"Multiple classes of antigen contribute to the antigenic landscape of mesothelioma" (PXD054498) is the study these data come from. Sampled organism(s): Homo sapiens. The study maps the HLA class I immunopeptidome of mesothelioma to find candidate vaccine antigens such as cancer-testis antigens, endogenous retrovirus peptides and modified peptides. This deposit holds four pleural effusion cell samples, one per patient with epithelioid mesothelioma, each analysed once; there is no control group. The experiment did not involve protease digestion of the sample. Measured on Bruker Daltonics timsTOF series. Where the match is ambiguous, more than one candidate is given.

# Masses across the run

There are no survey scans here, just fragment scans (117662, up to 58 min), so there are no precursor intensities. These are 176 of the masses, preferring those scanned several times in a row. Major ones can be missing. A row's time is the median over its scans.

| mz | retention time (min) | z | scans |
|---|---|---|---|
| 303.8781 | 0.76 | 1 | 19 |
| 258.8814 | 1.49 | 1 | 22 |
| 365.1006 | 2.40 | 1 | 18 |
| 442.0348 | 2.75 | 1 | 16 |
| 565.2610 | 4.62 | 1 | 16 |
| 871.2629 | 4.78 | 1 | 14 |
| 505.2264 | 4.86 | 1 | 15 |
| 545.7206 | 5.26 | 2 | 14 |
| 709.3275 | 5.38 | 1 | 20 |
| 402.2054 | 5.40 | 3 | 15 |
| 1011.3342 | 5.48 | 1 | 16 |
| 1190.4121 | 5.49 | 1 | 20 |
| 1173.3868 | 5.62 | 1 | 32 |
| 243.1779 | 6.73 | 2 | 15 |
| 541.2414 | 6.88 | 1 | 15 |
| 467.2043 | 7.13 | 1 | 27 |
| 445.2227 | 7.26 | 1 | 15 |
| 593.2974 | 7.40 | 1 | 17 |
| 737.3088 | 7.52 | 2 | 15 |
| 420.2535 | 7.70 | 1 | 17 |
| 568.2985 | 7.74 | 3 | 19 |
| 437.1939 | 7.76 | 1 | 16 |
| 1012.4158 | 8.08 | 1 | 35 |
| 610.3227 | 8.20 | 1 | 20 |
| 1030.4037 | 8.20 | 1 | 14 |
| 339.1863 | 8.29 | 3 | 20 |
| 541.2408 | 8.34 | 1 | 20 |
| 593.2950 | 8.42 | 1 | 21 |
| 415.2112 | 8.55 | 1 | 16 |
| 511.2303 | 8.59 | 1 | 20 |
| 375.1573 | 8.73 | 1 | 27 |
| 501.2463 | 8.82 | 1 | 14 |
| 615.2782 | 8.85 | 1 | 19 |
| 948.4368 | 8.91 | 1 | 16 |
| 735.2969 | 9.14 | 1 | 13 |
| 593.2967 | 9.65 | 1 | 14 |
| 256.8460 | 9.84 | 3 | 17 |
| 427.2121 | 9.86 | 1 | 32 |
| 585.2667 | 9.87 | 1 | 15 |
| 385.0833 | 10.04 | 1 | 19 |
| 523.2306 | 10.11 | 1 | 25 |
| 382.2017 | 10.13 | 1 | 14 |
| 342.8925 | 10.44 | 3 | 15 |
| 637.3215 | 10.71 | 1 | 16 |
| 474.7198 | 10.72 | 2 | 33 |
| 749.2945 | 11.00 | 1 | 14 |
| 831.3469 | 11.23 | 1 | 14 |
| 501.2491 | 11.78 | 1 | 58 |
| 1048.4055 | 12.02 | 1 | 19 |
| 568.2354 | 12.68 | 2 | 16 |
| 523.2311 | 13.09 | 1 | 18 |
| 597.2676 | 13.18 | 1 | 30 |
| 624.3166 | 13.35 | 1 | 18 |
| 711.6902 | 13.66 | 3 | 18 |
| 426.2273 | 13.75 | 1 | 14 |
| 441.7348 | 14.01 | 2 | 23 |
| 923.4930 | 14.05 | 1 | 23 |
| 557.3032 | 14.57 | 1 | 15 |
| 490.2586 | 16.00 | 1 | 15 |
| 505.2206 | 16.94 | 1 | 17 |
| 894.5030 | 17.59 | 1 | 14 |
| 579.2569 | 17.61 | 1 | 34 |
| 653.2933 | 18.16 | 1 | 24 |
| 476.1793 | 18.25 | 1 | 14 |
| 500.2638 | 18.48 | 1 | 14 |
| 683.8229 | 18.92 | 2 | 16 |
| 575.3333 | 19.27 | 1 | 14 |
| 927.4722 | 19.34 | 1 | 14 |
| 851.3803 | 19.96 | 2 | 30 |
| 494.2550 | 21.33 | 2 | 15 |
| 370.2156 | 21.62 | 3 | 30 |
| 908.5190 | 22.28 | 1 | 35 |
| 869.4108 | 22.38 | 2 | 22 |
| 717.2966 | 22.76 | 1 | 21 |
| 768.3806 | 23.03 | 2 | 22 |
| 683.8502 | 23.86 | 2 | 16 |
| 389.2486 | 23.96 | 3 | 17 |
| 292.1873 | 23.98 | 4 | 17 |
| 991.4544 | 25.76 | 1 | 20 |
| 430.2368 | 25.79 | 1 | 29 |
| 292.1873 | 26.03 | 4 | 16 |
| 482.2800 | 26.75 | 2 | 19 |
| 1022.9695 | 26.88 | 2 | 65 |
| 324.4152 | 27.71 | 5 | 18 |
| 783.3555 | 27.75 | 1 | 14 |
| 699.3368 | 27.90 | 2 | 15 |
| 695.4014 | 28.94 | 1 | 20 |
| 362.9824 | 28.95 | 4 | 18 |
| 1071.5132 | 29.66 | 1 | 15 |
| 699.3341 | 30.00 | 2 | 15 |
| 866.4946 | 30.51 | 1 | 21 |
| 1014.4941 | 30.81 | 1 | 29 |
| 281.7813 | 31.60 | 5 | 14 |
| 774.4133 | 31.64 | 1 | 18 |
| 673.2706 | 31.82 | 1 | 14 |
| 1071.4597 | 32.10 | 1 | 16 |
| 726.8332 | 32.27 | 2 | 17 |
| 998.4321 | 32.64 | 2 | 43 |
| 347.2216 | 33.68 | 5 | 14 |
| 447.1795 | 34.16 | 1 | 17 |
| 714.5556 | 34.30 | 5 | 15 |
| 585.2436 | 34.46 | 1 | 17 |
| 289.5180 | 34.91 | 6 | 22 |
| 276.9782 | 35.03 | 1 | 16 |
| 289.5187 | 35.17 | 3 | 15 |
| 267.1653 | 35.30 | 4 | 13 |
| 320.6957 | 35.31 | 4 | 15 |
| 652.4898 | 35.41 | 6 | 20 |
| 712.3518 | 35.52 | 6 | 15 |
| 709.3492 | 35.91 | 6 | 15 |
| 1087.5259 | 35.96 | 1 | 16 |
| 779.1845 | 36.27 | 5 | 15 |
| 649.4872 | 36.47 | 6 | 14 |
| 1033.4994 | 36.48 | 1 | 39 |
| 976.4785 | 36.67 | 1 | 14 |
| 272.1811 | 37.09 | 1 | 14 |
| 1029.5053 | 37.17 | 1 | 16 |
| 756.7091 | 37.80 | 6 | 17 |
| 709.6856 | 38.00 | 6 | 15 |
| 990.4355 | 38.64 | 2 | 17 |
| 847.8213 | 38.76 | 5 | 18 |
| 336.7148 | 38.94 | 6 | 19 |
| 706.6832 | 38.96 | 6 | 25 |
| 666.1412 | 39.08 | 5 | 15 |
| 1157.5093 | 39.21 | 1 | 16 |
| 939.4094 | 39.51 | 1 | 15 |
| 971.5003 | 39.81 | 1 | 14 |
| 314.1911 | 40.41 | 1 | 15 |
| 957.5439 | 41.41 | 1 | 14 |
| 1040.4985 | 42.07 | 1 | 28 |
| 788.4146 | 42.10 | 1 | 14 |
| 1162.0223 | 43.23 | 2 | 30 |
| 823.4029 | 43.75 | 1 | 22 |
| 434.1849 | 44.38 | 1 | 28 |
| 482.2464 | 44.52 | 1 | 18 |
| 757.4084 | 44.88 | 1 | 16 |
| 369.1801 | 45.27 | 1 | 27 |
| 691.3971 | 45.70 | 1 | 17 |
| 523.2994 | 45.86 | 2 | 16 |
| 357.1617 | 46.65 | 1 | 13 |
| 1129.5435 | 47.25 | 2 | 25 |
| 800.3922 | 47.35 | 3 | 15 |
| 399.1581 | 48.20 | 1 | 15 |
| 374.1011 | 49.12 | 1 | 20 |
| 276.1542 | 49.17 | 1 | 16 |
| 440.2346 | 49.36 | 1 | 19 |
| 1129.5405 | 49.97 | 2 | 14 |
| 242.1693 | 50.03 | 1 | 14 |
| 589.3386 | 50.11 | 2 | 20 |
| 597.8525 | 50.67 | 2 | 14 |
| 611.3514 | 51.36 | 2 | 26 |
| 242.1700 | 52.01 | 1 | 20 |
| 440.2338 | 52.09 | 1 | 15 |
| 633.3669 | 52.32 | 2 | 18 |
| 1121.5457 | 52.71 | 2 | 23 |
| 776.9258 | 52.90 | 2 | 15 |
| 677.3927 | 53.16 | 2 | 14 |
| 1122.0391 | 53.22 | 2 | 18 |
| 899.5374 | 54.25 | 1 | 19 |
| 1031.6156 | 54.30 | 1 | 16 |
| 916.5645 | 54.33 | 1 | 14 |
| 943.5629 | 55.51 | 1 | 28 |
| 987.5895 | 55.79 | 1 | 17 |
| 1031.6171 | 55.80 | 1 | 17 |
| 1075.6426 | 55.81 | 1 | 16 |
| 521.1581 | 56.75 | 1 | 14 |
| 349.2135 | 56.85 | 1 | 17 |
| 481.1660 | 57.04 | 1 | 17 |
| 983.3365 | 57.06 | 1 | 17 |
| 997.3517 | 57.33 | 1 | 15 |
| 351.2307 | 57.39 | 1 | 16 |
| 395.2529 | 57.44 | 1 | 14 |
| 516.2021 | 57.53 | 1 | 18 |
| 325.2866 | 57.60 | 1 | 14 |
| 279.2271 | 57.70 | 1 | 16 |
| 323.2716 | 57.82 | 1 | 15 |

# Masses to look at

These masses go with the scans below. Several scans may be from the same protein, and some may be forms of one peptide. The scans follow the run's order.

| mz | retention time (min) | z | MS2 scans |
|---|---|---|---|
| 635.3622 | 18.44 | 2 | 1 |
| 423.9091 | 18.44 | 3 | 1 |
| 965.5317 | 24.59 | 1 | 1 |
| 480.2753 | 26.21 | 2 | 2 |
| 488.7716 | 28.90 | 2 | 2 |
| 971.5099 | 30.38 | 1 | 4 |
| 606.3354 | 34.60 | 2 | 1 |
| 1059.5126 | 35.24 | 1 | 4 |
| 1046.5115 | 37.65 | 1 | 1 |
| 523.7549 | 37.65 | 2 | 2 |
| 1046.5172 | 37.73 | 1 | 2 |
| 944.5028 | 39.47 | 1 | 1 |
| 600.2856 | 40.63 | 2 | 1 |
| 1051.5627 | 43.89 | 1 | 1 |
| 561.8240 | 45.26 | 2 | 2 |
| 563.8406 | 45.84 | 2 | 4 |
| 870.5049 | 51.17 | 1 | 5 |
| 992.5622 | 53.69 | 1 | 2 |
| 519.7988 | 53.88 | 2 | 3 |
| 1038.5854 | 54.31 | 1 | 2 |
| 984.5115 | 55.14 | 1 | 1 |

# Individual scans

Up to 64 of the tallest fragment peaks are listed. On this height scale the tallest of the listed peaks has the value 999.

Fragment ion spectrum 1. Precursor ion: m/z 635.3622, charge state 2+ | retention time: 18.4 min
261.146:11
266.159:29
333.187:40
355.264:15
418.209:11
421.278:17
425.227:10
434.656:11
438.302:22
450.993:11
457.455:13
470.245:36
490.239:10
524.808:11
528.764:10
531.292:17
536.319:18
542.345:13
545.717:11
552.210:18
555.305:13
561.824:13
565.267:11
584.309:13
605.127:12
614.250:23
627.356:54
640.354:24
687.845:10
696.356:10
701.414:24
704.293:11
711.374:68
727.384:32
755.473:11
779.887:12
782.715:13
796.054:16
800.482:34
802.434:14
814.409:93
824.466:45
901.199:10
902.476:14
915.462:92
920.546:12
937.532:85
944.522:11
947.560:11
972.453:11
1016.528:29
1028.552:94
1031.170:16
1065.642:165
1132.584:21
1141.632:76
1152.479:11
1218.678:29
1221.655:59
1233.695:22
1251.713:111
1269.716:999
Best match: KLLTSSAVHKW (confidence 99%)
From: Ubiquitin carboxyl-terminal hydrolase 24 (USP24, Q9UPU5)
Matched peaks:
| m/z | ion |
|---|---|
| 1269.716 | prec |
| 1065.642 | b(10) |
| 1028.552 | y(9) |
| 814.409 | y(7) |
| 915.462 | y(8) |
| 937.532 | b(9) |
| 1141.632 | y(10) |
| 333.187 | y(2) |
| 470.245 | y(3) |
| 800.482 | b(8) |
| 727.384 | y(6) |
| 701.414 | b(7) |
| 640.354 | y(5) |
| 438.302 | b(4)-H2O |
| 355.264 | b(3) |
| 920.546 | b(9)-NH3 |
| 524.808 | b(10)-NH3++ |

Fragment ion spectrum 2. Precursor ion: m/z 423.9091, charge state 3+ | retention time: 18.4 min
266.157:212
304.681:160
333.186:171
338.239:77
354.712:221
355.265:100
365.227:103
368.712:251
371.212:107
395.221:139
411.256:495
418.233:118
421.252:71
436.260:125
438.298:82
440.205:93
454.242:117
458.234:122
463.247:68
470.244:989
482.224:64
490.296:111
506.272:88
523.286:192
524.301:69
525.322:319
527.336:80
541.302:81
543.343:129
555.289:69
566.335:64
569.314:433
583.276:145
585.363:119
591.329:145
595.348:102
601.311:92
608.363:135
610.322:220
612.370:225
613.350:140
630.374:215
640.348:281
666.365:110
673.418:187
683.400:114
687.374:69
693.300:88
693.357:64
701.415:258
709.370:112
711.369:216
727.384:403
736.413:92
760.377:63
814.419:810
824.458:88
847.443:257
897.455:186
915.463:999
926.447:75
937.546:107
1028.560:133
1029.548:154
Same neutral mass as scan 1, in a different charge state and at about the same time. The peaks in common include that scan's b(9), y(2), y(3), y(5), y(6), y(7), y(8) and y(9).
Best match: KLLTSSAVHKW (confidence 99%)
From: Ubiquitin carboxyl-terminal hydrolase 24 (USP24, Q9UPU5)
Matched peaks:
| m/z | ion |
|---|---|
| 915.463 | y(8) |
| 470.244 | y(3) |
| 814.419 | y(7) |
| 569.314 | y(4) |
| 727.384 | y(6) |
| 525.322 | b(5)-H2O |
| 640.348 | y(5) |
| 701.415 | b(7) |
| 612.370 | b(6)-H2O |
| 630.374 | b(6) |
| 266.157 | int HK |
| 673.418 | a(7) |
| 897.455 | y(8)-H2O |
| 333.186 | y(2) |
| 1029.548 | y(9) 13C |
| 613.350 | b(6)-NH3 |
| 1028.560 | y(9) |
| 543.343 | b(5) |
| 436.260 | int AVHK |
| 458.234 | y(8)++ |
| 418.233 | prec-NH3+++ |
| 683.400 | b(7)-H2O |
| 709.370 | y(6)-H2O |
| 937.546 | b(9) |
| 365.227 | int VHK |
| 355.265 | b(3) |
| 506.272 | y(9)-NH3++ |
| 438.298 | b(4)-H2O |
| 338.239 | b(3)-NH3 |
| 524.301 | b(10)-H2O++ |

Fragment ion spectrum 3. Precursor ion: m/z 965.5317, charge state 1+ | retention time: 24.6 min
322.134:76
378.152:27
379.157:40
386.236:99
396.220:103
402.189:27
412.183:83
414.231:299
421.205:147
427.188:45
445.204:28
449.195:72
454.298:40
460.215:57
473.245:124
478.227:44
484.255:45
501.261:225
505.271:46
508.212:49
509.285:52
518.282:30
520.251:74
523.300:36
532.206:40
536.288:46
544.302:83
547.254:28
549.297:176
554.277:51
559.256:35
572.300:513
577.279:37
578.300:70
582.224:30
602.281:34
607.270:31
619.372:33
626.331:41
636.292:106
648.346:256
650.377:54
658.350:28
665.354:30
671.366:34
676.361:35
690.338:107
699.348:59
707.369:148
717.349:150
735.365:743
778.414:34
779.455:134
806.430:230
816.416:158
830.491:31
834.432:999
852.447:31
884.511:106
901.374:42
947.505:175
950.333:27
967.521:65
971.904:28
Best match: GEKVSAYVL (confidence 99%)
From: Paraneoplastic antigen Ma2 (PNMA2, Q9UL42)
Matched peaks:
| m/z | ion |
|---|---|
| 834.432 | b(8) |
| 735.365 | b(7) |
| 572.300 | b(6) |
| 414.231 | b(4) |
| 806.430 | a(8) |
| 501.261 | b(5) |
| 947.505 | prec-H2O |
| 816.416 | b(8)-H2O |
| 717.349 | b(7)-H2O |
| 707.369 | a(7) |
| 421.205 | int VSAY |
| 779.455 | y(7) |
| 396.220 | b(4)-H2O |
| 386.236 | a(4) |
| 544.302 | a(6) |
| 322.134 | int SAY |
| 554.277 | b(6)-H2O |

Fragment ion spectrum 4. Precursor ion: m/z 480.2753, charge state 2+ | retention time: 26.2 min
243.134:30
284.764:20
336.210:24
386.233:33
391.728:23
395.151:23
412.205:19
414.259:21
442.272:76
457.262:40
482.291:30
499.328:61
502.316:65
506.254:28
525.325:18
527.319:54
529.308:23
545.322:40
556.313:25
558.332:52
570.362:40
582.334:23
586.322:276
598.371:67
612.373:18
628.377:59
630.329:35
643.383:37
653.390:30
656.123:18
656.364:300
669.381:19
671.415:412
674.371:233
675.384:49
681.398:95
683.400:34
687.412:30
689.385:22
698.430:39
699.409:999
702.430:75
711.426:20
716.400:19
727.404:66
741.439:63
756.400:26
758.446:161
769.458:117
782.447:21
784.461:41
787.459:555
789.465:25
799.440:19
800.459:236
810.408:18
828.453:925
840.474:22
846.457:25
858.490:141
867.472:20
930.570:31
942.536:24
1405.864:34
Best match: TAIRSGLEL (confidence 99%)
From: Sister chromatid cohesion protein PDS5 homolog A (PDS5A, Q29RF7)
Matched peaks:
| m/z | ion |
|---|---|
| 699.409 | b(7) |
| 828.453 | b(8) |
| 787.459 | y(7) |
| 671.415 | a(7) |
| 656.364 | y(6)-H2O |
| 586.322 | b(6) |
| 800.459 | a(8) |
| 674.371 | y(6) |
| 858.490 | y(8) |
| 769.458 | y(7)-H2O |
| 681.398 | b(7)-H2O |
| 442.272 | b(4) |
| 558.332 | a(6) |
| 675.384 | y(6) 13C |
| 243.134 | y(2)-H2O |
| 529.308 | b(5) |
| 840.474 | y(8)-H2O |

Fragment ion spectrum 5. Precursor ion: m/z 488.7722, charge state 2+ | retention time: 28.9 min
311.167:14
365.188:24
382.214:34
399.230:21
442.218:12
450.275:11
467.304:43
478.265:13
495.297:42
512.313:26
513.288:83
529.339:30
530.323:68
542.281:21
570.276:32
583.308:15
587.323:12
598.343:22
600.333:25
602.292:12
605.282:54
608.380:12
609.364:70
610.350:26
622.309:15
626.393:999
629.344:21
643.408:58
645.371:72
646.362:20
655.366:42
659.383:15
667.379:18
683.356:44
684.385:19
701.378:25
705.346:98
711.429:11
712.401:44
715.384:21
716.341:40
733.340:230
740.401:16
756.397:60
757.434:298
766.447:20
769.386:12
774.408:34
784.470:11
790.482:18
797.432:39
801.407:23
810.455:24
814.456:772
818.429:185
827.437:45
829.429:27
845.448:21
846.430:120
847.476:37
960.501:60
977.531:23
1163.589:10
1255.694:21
Best match: EGFLKAQAL (confidence 98%)
From: ATP-dependent zinc metalloprotease YME1L1 (YME1L1, Q96TA2)
Matched peaks:
| m/z | ion |
|---|---|
| 626.393 | y(6)-NH3 |
| 513.288 | y(5)-NH3 |
| 530.323 | y(5) |
| 756.397 | b(7)-H2O |
| 643.408 | y(6) |
| 827.437 | b(8)-H2O |
| 847.476 | y(8) |
| 774.408 | b(7) |
| 399.230 | int KAQA |
| 845.448 | b(8) |
| 646.362 | b(6) |
| 790.482 | y(7) |

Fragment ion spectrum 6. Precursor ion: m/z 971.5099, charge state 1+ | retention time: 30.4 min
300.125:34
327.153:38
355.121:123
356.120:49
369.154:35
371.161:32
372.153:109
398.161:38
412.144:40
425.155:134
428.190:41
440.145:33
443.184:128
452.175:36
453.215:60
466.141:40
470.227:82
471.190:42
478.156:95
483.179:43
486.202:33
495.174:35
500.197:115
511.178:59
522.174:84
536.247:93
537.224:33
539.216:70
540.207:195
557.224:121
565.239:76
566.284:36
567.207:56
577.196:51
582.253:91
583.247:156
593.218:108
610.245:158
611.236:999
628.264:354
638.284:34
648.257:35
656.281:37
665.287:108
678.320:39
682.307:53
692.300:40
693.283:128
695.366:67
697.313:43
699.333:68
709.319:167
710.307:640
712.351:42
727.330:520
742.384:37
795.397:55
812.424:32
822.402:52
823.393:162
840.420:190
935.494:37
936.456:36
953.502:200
Best match: QENANAVLL (confidence 99%)
From: Paraneoplastic antigen Ma2 (PNMA2, Q9UL42)
Matched peaks:
| m/z | ion |
|---|---|
| 611.236 | b(6)-NH3 |
| 710.307 | b(7)-NH3 |
| 727.330 | b(7) |
| 628.264 | b(6) |
| 953.502 | prec-H2O |
| 540.207 | b(5)-NH3 |
| 840.420 | b(8) |
| 709.319 | b(7)-H2O |
| 823.393 | b(8)-NH3 |
| 610.245 | b(6)-H2O |
| 443.184 | b(4) |
| 557.224 | b(5) |
| 372.153 | b(3) |
| 539.216 | b(5)-H2O |
| 699.333 | a(7) |
| 822.402 | b(8)-H2O |
| 300.125 | int NAN |
| 371.161 | int NANA |
| 812.424 | a(8) |

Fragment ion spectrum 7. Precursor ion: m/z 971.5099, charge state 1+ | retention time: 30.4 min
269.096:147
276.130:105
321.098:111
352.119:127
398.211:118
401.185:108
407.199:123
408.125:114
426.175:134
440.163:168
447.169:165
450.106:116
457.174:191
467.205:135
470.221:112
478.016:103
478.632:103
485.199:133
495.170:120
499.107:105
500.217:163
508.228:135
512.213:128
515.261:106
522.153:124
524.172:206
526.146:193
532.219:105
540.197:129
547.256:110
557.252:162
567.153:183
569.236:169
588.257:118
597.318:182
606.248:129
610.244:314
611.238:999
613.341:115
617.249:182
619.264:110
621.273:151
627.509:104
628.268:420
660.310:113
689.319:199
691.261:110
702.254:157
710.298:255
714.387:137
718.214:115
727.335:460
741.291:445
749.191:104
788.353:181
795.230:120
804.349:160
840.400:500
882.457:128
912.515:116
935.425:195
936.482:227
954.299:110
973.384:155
Best match: QENANAVLL (confidence 95%)
From: Paraneoplastic antigen Ma2 (PNMA2, Q9UL42)
Matched peaks:
| m/z | ion |
|---|---|
| 611.238 | b(6)-NH3 |
| 840.400 | b(8) |
| 727.335 | b(7) |
| 628.268 | b(6) |
| 610.244 | b(6)-H2O |
| 710.298 | b(7)-NH3 |
| 557.252 | b(5) |
| 714.387 | y(7) |
| 426.175 | b(4)-NH3 |
| 540.197 | b(5)-NH3 |

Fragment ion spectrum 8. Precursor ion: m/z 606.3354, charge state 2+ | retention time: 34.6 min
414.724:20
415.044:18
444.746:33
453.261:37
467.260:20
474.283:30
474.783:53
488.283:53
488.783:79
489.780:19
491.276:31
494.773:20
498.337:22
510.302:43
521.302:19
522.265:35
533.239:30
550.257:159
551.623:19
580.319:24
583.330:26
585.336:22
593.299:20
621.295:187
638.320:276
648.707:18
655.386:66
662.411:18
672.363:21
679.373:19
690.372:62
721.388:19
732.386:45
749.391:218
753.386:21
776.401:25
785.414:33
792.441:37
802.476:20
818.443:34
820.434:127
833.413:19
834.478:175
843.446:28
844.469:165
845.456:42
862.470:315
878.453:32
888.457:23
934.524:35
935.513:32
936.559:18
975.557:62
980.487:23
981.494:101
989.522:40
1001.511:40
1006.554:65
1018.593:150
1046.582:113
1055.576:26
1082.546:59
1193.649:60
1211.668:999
Best match: RTYEAKLLAF (confidence 95%)
From: Dynein regulatory complex subunit 4 (GAS8, O95995)
Matched peaks:
| m/z | ion |
|---|---|
| 1211.668 | prec |
| 862.470 | b(7) |
| 749.391 | b(6) |
| 621.295 | b(5) |
| 834.478 | a(7) |
| 844.469 | b(7)-H2O |
| 550.257 | b(4) |
| 1018.593 | a(9) |
| 1046.582 | b(9) |
| 975.557 | b(8) |
| 488.283 | b(8)++ |
| 845.456 | b(7)-NH3 |
| 522.265 | a(4) |
| 533.239 | b(4)-NH3 |
| 1055.576 | y(9) |
| 593.299 | a(5) |
| 721.388 | a(6) |
| 662.411 | y(6) |

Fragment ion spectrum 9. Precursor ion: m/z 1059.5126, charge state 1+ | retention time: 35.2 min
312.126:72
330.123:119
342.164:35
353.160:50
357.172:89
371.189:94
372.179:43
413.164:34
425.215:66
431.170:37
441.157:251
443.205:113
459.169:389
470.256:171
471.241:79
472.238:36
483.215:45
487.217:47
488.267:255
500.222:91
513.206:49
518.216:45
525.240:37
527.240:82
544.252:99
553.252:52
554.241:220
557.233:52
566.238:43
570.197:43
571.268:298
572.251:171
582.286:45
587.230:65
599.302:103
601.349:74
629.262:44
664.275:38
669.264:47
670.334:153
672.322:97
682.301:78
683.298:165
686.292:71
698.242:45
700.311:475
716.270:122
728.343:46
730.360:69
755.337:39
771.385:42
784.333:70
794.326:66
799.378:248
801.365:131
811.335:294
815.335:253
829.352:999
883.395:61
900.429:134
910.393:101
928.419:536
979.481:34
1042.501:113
Best match: EEAEIQEVL (confidence 99%)
From: Paraneoplastic antigen Ma2 (PNMA2, Q9UL42)
Matched peaks:
| m/z | ion |
|---|---|
| 829.352 | b(7) |
| 928.419 | b(8) |
| 700.311 | b(6) |
| 459.169 | b(4) |
| 811.335 | b(7)-H2O |
| 488.267 | y(4) |
| 441.157 | b(4)-H2O |
| 554.241 | b(5)-H2O |
| 572.251 | b(5) |
| 470.256 | y(4)-H2O |
| 900.429 | a(8) |
| 801.365 | a(7) |
| 330.123 | b(3) |
| 443.205 | int EAEI |
| 544.252 | a(5) |
| 672.322 | a(6) |
| 371.189 | int EIQ |
| 357.172 | int QEV |
| 471.241 | y(4)-NH3 |
| 682.301 | b(6)-H2O |
| 601.349 | y(5) |
| 431.170 | a(4) |
| 472.238 | y(4)-NH3 13C |

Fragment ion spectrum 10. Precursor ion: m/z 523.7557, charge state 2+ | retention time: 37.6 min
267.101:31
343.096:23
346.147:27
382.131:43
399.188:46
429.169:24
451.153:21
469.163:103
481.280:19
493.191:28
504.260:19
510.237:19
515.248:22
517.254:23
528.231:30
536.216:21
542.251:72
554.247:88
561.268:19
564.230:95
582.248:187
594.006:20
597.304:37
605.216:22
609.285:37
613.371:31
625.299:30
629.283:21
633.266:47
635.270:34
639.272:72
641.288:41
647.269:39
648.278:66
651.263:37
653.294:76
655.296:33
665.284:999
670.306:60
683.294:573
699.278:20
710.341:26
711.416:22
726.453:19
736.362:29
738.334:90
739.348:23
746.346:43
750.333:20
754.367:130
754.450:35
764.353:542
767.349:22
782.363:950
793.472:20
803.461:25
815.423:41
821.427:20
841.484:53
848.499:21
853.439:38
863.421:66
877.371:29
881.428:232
Best match: HEDSLTVVF (confidence 99%)
From: RNA-binding protein FXR1 (FXR1, P51114)
Matched peaks:
| m/z | ion |
|---|---|
| 665.284 | b(6)-H2O |
| 782.363 | b(7) |
| 683.294 | b(6) |
| 764.353 | b(7)-H2O |
| 881.428 | b(8) |
| 582.248 | b(5) |
| 754.367 | a(7) |
| 469.163 | b(4) |
| 564.230 | b(5)-H2O |
| 554.247 | a(5) |
| 863.421 | b(8)-H2O |
| 382.131 | b(3) |
| 853.439 | a(8) |
| 655.296 | a(6) |
| 267.101 | b(2) |
| 515.248 | prec-NH3++ |
| 451.153 | b(4)-H2O |

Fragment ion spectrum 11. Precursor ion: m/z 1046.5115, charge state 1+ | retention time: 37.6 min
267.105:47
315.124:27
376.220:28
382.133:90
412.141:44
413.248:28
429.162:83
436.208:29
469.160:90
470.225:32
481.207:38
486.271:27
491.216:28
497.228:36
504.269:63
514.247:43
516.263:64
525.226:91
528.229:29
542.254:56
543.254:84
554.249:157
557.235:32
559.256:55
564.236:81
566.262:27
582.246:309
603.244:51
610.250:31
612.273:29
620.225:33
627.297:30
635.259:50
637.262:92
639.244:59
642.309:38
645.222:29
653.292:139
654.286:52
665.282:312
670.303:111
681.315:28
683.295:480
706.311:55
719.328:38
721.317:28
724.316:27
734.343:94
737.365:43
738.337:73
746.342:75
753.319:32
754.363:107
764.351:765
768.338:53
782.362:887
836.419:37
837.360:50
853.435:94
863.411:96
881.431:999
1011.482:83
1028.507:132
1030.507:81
The same neutral mass as scan 10, at another charge and at about the same time. The peaks in common include that scan's b(2), b(3), b(4), b(5), b(6), b(7) and b(8).
Best match: HEDSLTVVF (confidence 99%)
From: RNA-binding protein FXR1 (FXR1, P51114)
Matched peaks:
| m/z | ion |
|---|---|
| 881.431 | b(8) |
| 782.362 | b(7) |
| 764.351 | b(7)-H2O |
| 683.295 | b(6) |
| 665.282 | b(6)-H2O |
| 582.246 | b(5) |
| 554.249 | a(5) |
| 1028.507 | prec-H2O |
| 754.363 | a(7) |
| 863.411 | b(8)-H2O |
| 853.435 | a(8) |
| 469.160 | b(4) |
| 382.133 | b(3) |
| 564.236 | b(5)-H2O |
| 267.105 | b(2) |
Likely also present: AENNIQPIF/1 at m/z 1045.52, with b(3) 315.124, y(3) 376.220, b(5) 542.254, b(6) 670.303

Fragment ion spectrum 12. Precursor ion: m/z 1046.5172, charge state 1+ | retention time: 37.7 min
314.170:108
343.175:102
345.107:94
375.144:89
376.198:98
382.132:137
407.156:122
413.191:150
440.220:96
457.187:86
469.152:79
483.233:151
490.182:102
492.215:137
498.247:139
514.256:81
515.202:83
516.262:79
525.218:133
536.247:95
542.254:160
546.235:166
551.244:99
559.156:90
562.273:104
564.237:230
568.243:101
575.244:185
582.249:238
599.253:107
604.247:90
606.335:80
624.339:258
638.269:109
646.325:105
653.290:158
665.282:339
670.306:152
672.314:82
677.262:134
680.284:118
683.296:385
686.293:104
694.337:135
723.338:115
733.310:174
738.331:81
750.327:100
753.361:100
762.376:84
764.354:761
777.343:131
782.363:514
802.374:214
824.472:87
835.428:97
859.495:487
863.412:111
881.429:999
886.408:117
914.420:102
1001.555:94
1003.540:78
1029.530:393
Same precursor as scan 11 and at about the same time. Shared peaks include that scan's b(3), b(5), b(6), b(7) and b(8).
Best match: HEDSLTVVF (confidence 99%)
From: RNA-binding protein FXR1 (FXR1, P51114)
Matched peaks:
| m/z | ion |
|---|---|
| 881.429 | b(8) |
| 764.354 | b(7)-H2O |
| 782.363 | b(7) |
| 683.296 | b(6) |
| 665.282 | b(6)-H2O |
| 582.249 | b(5) |
| 564.237 | b(5)-H2O |
| 382.132 | b(3) |
| 863.412 | b(8)-H2O |

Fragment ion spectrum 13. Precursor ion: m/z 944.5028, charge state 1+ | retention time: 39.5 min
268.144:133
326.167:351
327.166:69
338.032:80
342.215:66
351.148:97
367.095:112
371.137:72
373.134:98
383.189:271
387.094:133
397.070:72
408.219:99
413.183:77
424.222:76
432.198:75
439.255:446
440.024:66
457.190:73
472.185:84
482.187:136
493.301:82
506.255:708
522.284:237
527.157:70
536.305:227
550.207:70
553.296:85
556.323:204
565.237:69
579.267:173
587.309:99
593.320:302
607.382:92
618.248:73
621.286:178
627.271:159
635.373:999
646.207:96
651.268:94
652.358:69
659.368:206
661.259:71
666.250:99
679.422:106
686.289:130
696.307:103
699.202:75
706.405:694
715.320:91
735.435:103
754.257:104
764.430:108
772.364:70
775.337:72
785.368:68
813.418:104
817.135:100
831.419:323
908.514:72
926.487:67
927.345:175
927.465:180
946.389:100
Best match: IPLDPVAGY (confidence 99%)
From: Alpha-2-HS-glycoprotein (AHSG, P12763, Bos taurus), a common contaminant
Matched peaks:
| m/z | ion |
|---|---|
| 635.373 | b(6) |
| 506.255 | y(5) |
| 706.405 | b(7) |
| 439.255 | b(4) |
| 326.167 | int PLD |
| 831.419 | y(8) |
| 593.320 | int PLDPVA |
| 383.189 | int DPVA |
| 522.284 | int PLDPV |
| 536.305 | b(5) |
| 927.465 | prec-NH3 |
| 621.286 | y(6) |
| 813.418 | y(8)-H2O |
| 607.382 | a(6) |
| 327.166 | int PLD 13C |
| 926.487 | prec-H2O |

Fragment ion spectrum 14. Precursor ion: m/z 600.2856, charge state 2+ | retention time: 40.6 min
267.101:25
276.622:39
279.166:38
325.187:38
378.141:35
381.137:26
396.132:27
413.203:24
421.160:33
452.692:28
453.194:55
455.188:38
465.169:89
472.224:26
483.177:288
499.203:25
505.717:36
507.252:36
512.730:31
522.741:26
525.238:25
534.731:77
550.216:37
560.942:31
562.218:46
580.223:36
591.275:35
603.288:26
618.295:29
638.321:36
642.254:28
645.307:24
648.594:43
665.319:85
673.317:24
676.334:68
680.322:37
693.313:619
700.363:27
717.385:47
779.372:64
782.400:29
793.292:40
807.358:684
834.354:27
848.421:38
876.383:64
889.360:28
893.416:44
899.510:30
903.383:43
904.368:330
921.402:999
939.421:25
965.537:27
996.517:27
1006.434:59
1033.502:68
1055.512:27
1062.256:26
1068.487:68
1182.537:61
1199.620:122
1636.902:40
Best match: HEESPLNNFL (confidence 99%)
From: GDP-fucose protein O-fucosyltransferase 4 (FUT11, Q495W5)
Matched peaks:
| m/z | ion |
|---|---|
| 921.402 | b(8) |
| 807.358 | b(7) |
| 693.313 | b(6) |
| 904.368 | b(8)-NH3 |
| 483.177 | b(4) |
| 465.169 | b(4)-H2O |
| 665.319 | a(6) |
| 534.731 | b(9)++ |
| 1068.487 | b(9) |
| 717.385 | y(6) |
| 562.218 | b(5)-H2O |
| 903.383 | b(8)-H2O |
| 325.187 | int PLN |
| 279.166 | y(2) |
| 455.188 | a(4) |
| 507.252 | y(4) |
| 580.223 | b(5) |
| 378.141 | b(3)-H2O |
| 591.275 | prec-H2O++ |
| 452.692 | b(8)-NH3++ |
| 700.363 | y(6)-NH3 |
| 267.101 | b(2) |

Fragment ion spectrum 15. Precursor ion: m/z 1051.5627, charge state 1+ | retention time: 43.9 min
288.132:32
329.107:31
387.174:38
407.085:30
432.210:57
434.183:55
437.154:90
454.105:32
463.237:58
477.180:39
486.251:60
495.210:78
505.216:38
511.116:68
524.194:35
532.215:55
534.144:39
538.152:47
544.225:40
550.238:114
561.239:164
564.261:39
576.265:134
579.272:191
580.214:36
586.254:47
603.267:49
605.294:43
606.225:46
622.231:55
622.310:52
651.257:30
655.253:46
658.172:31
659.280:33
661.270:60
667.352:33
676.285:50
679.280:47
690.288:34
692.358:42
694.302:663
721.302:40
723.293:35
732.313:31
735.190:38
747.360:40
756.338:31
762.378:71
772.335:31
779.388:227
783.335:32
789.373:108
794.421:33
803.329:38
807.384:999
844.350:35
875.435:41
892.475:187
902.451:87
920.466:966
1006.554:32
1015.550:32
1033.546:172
Best match: KESSFDIIL (confidence 99%)
From: Anamorsin (CIAPIN1, Q6FI81)
Matched peaks:
| m/z | ion |
|---|---|
| 807.384 | b(7) |
| 920.466 | b(8) |
| 694.302 | b(6) |
| 779.388 | a(7) |
| 579.272 | b(5) |
| 892.475 | a(8) |
| 1033.546 | prec-H2O |
| 789.373 | b(7)-H2O |
| 902.451 | b(8)-H2O |
| 432.210 | b(4) |
| 676.285 | b(6)-H2O |
| 794.421 | y(7) |

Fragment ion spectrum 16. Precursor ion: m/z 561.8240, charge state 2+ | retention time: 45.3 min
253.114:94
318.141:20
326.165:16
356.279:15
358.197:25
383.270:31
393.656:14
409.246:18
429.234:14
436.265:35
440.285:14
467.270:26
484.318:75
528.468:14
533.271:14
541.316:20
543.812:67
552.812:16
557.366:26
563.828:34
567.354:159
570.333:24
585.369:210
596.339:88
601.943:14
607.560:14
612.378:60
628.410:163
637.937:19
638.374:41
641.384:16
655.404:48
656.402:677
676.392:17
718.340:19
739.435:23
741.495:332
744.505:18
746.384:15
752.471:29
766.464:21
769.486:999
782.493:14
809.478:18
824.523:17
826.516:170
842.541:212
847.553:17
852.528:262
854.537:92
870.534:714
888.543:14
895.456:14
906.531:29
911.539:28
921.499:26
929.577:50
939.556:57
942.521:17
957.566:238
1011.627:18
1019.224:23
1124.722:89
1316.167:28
Best match: RLLTTALTSF (confidence 99%)
From: Fanconi anemia group E protein (FANCE, Q9HB96)
Matched peaks:
| m/z | ion |
|---|---|
| 769.486 | b(7) |
| 870.534 | b(8) |
| 656.402 | b(6) |
| 741.495 | a(7) |
| 852.528 | b(8)-H2O |
| 957.566 | b(9) |
| 842.541 | a(8) |
| 585.369 | b(5) |
| 628.410 | a(6) |
| 567.354 | b(5)-H2O |
| 253.114 | y(2) |
| 484.318 | b(4) |
| 939.556 | b(9)-H2O |
| 929.577 | a(9) |
| 383.270 | b(3) |
| 752.471 | b(7)-NH3 |
| 557.366 | a(5) |
| 552.812 | prec-H2O++ |

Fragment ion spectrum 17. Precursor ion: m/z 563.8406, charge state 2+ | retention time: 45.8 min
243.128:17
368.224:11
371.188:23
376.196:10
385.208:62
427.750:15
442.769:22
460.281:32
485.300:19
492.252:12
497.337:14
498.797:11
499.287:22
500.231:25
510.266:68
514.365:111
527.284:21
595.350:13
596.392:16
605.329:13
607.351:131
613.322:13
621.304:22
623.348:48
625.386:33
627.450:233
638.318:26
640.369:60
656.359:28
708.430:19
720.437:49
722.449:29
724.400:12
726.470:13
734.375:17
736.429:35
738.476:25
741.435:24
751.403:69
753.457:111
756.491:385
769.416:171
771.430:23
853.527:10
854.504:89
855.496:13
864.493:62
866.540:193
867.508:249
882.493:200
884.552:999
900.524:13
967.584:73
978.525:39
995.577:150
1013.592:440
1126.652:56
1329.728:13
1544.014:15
Best match: IEQEIRILL (confidence 99%)
From: ATP-dependent zinc metalloprotease YME1L1 (YME1L1, Q96TA2)
Matched peaks:
| m/z | ion |
|---|---|
| 884.552 | y(7) |
| 1013.592 | y(8) |
| 756.491 | y(6) |
| 867.508 | y(7)-NH3 |
| 627.450 | y(5) |
| 882.493 | b(7) |
| 866.540 | y(7)-H2O |
| 769.416 | b(6) |
| 995.577 | b(8) |
| 514.365 | y(4) |
| 854.504 | a(7) |
| 967.584 | a(8) |
| 751.403 | b(6)-H2O |
| 385.208 | b(6)++ |
| 864.493 | b(7)-H2O |
| 500.231 | b(4) |
| 738.476 | y(6)-H2O |
| 371.188 | b(3) |
| 442.769 | y(7)++ |
| 527.284 | int QEIR |
| 243.128 | b(2) |
| 497.337 | y(4)-NH3 |
| 855.496 | a(7) 13C |
| 613.322 | b(5) |

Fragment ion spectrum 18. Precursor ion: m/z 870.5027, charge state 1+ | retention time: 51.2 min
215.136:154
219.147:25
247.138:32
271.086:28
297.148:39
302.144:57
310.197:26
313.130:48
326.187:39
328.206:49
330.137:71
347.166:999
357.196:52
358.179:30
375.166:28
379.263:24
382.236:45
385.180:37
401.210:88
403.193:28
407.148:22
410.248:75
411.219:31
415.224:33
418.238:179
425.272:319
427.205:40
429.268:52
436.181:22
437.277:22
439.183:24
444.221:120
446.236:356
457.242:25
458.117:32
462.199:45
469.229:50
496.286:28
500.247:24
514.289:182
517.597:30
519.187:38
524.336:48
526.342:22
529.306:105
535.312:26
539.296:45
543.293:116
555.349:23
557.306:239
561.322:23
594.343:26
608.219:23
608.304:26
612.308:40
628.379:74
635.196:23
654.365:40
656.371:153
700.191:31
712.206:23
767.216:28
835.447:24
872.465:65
Best match: AQFVPLPV (confidence 90%)
From: Alpha-2-HS-glycoprotein (AHSG, P12763, Bos taurus), a common contaminant
Matched peaks:
| m/z | ion |
|---|---|
| 347.166 | b(3) |
| 446.236 | b(4) |
| 425.272 | y(4) |
| 418.238 | a(4) |
| 215.136 | y(2) |
| 656.371 | b(6) |
| 543.293 | b(5) |
| 628.379 | a(6) |
| 524.336 | y(5) |
| 247.138 | int FV |
| 219.147 | int FV-CO |

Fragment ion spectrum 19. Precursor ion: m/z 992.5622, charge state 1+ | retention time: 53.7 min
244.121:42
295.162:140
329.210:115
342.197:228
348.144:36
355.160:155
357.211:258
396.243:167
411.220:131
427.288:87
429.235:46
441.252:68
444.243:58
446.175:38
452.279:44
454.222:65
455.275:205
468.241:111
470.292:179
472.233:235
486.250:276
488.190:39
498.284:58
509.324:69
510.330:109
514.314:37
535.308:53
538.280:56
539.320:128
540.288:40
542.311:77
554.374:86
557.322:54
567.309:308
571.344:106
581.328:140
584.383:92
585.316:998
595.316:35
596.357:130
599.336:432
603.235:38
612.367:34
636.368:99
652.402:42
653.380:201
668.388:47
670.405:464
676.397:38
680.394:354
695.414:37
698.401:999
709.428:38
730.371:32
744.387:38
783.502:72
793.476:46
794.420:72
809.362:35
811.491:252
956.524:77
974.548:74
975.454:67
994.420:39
Best match: LLDISGVLY (confidence 95%)
From: Phospholysine phosphohistidine inorganic pyrophosphate phosphatase (LHPP, Q9H008)
Matched peaks:
| m/z | ion |
|---|---|
| 698.401 | b(7) |
| 670.405 | a(7) |
| 599.336 | b(6) |
| 680.394 | b(7)-H2O |
| 357.211 | int ISGV |
| 811.491 | b(8) |
| 342.197 | b(3) |
| 455.275 | b(4) |
| 295.162 | y(2) |
| 581.328 | b(6)-H2O |
| 571.344 | a(6) |
| 427.288 | a(4) |
| 542.311 | b(5) |
| 974.548 | prec-H2O |
| 538.280 | y(5) |
| 793.476 | b(8)-H2O |
| 429.235 | int LDIS |
| 514.314 | a(5) |

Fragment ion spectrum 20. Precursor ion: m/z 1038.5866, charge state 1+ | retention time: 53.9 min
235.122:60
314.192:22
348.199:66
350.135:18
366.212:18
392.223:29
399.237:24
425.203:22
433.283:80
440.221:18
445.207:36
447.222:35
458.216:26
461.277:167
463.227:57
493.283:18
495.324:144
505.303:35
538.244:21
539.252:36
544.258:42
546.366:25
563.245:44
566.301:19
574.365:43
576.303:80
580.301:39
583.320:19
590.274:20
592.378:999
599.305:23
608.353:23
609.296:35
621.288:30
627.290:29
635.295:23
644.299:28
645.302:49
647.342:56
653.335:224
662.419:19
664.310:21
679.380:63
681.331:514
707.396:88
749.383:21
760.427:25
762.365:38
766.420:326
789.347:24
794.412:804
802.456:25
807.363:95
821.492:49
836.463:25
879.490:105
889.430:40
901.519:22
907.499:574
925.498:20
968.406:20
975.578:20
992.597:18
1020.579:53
Best match: FAIDPHLLL (confidence 99%)
From: Sister chromatid cohesion protein PDS5 homolog A (PDS5A, Q29RF7)
Matched peaks:
| m/z | ion |
|---|---|
| 592.378 | y(5) |
| 794.412 | b(7) |
| 907.499 | b(8) |
| 681.331 | b(6) |
| 766.420 | a(7) |
| 653.335 | a(6) |
| 461.277 | int PHLL |
| 495.324 | y(4) |
| 879.490 | a(8) |
| 707.396 | y(6) |
| 348.199 | int PHL |
| 463.227 | int IDPH |
| 1020.579 | prec-H2O |
| 447.222 | b(4) |

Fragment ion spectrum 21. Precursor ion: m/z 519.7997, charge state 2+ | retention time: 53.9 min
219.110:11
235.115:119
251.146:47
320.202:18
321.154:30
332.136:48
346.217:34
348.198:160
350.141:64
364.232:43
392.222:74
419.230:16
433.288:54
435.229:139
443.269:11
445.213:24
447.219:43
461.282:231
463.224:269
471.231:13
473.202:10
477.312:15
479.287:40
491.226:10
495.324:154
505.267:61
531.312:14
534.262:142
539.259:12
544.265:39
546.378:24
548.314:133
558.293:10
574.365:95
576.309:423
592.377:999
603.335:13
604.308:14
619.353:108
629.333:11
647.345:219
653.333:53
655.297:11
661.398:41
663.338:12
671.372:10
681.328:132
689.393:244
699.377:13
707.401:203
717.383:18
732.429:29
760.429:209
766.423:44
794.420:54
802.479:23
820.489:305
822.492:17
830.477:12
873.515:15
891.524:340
The same neutral mass as scan 20, at another charge and at about the same time. Recurring here: scan 20's b(4), b(6), b(7), y(4), y(5) and y(6).
Best match: FAIDPHLLL (confidence 99%)
From: Sister chromatid cohesion protein PDS5 homolog A (PDS5A, Q29RF7)
Matched peaks:
| m/z | ion |
|---|---|
| 592.377 | y(5) |
| 891.524 | y(8) |
| 820.489 | y(7) |
| 463.224 | int IDPH |
| 689.393 | y(6)-H2O |
| 461.282 | int PHLL |
| 707.401 | y(6) |
| 348.198 | int PHL |
| 495.324 | y(4) |
| 681.328 | b(6) |
| 235.115 | int PH |
| 350.141 | int DPH |
| 794.420 | b(7) |
| 653.333 | a(6) |
| 251.146 | int HL |
| 766.423 | a(7) |
| 447.219 | b(4) |
| 364.232 | int HLL |
| 544.265 | b(5) |
| 802.479 | y(7)-H2O |
| 419.230 | a(4) |
| 477.312 | y(4)-H2O |
| 873.515 | y(8)-H2O |
| 219.110 | b(2) |

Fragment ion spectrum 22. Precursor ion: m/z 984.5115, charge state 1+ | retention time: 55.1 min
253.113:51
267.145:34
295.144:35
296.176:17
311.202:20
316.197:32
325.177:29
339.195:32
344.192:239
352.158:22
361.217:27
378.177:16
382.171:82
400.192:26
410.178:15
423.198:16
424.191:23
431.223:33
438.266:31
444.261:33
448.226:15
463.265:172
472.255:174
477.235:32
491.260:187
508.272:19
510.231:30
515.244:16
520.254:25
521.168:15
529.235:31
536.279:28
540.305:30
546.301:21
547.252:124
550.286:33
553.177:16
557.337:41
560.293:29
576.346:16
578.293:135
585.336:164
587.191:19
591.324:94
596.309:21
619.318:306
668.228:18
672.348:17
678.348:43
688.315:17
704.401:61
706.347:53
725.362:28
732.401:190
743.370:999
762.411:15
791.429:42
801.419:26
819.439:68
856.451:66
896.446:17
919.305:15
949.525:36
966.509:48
Best match: GAIPVFFSF (confidence 99%)
From: Solute carrier family 35 member F5 (SLC35F5, Q8WV83)
Matched peaks:
| m/z | ion |
|---|---|
| 743.370 | y(6) |
| 344.192 | int PVF |
| 732.401 | b(7) |
| 491.260 | int PVFF |
| 585.336 | b(6) |
| 578.293 | int PVFFS |
| 547.252 | y(4) |
| 382.171 | y(3)-H2O |
| 819.439 | b(8) |
| 856.451 | y(7) |
| 704.401 | a(7) |
| 253.113 | y(2) |
| 966.509 | prec-H2O |
| 791.429 | a(8) |
| 557.337 | a(6) |
| 295.144 | int FF |
| 267.145 | int FF-CO |
| 339.195 | b(4) |
| 438.266 | b(5) |
| 529.235 | y(4)-H2O |
| 725.362 | y(6)-H2O |
| 801.419 | b(8)-H2O |
| 400.192 | y(3) |
| 311.202 | a(4) |

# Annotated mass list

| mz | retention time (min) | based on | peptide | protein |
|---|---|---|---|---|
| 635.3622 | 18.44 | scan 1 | KLLTSSAVHKW | USP24 |
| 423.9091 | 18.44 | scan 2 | KLLTSSAVHKW | USP24 |
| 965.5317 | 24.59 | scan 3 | GEKVSAYVL | PNMA2 |
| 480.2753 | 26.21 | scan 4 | TAIRSGLEL | PDS5A |
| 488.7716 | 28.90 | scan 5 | EGFLKAQAL | YME1L1 |
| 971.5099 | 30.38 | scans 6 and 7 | QENANAVLL | PNMA2 |
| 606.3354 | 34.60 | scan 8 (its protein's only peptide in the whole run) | RTYEAKLLAF | GAS8 (rests on one peptide) |
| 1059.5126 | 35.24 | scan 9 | EEAEIQEVL | PNMA2 |
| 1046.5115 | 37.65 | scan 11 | HEDSLTVVF | FXR1 |
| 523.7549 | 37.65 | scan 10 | HEDSLTVVF | FXR1 |
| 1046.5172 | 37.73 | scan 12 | HEDSLTVVF | FXR1 |
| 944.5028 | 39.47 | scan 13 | IPLDPVAGY | AHSG of Bos taurus, a contaminant |
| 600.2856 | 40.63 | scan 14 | HEESPLNNFL | FUT11 |
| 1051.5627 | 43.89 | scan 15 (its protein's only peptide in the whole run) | KESSFDIIL | CIAPIN1 (rests on one peptide) |
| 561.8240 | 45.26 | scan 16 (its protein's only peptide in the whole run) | RLLTTALTSF | FANCE (rests on one peptide) |
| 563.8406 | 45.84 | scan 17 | IEQEIRILL | YME1L1 |
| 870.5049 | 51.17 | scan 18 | AQFVPLPV | AHSG of Bos taurus, a contaminant |
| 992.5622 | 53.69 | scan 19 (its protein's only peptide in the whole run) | LLDISGVLY | LHPP (rests on one peptide) |
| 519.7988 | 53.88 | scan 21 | FAIDPHLLL | PDS5A |
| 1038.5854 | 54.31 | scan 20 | FAIDPHLLL | PDS5A |
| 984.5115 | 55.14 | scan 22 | GAIPVFFSF | SLC35F5 |

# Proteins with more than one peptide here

- Scans 3, 6, 7 and 9: 3 peptides of Paraneoplastic antigen Ma2 (PNMA2, Q9UL42). These scans cover residues 31-39, 59-67 and 262-270 of its 364 residues.
- Scans 4, 20 and 21: 2 peptides of Sister chromatid cohesion protein PDS5 homolog A (PDS5A, Q29RF7). These scans cover residues 273-281 and 654-662 of its 1337 residues.
- Scans 5 and 17: 2 peptides of ATP-dependent zinc metalloprotease YME1L1 (YME1L1, Q96TA2). These scans cover residues 274-282 and 717-725 of its 773 residues.
- Scans 13 and 18: 2 peptides of Alpha-2-HS-glycoprotein (AHSG, P12763, Bos taurus), a common contaminant. These scans cover residues 19-27 and 188-195 of its 359 residues.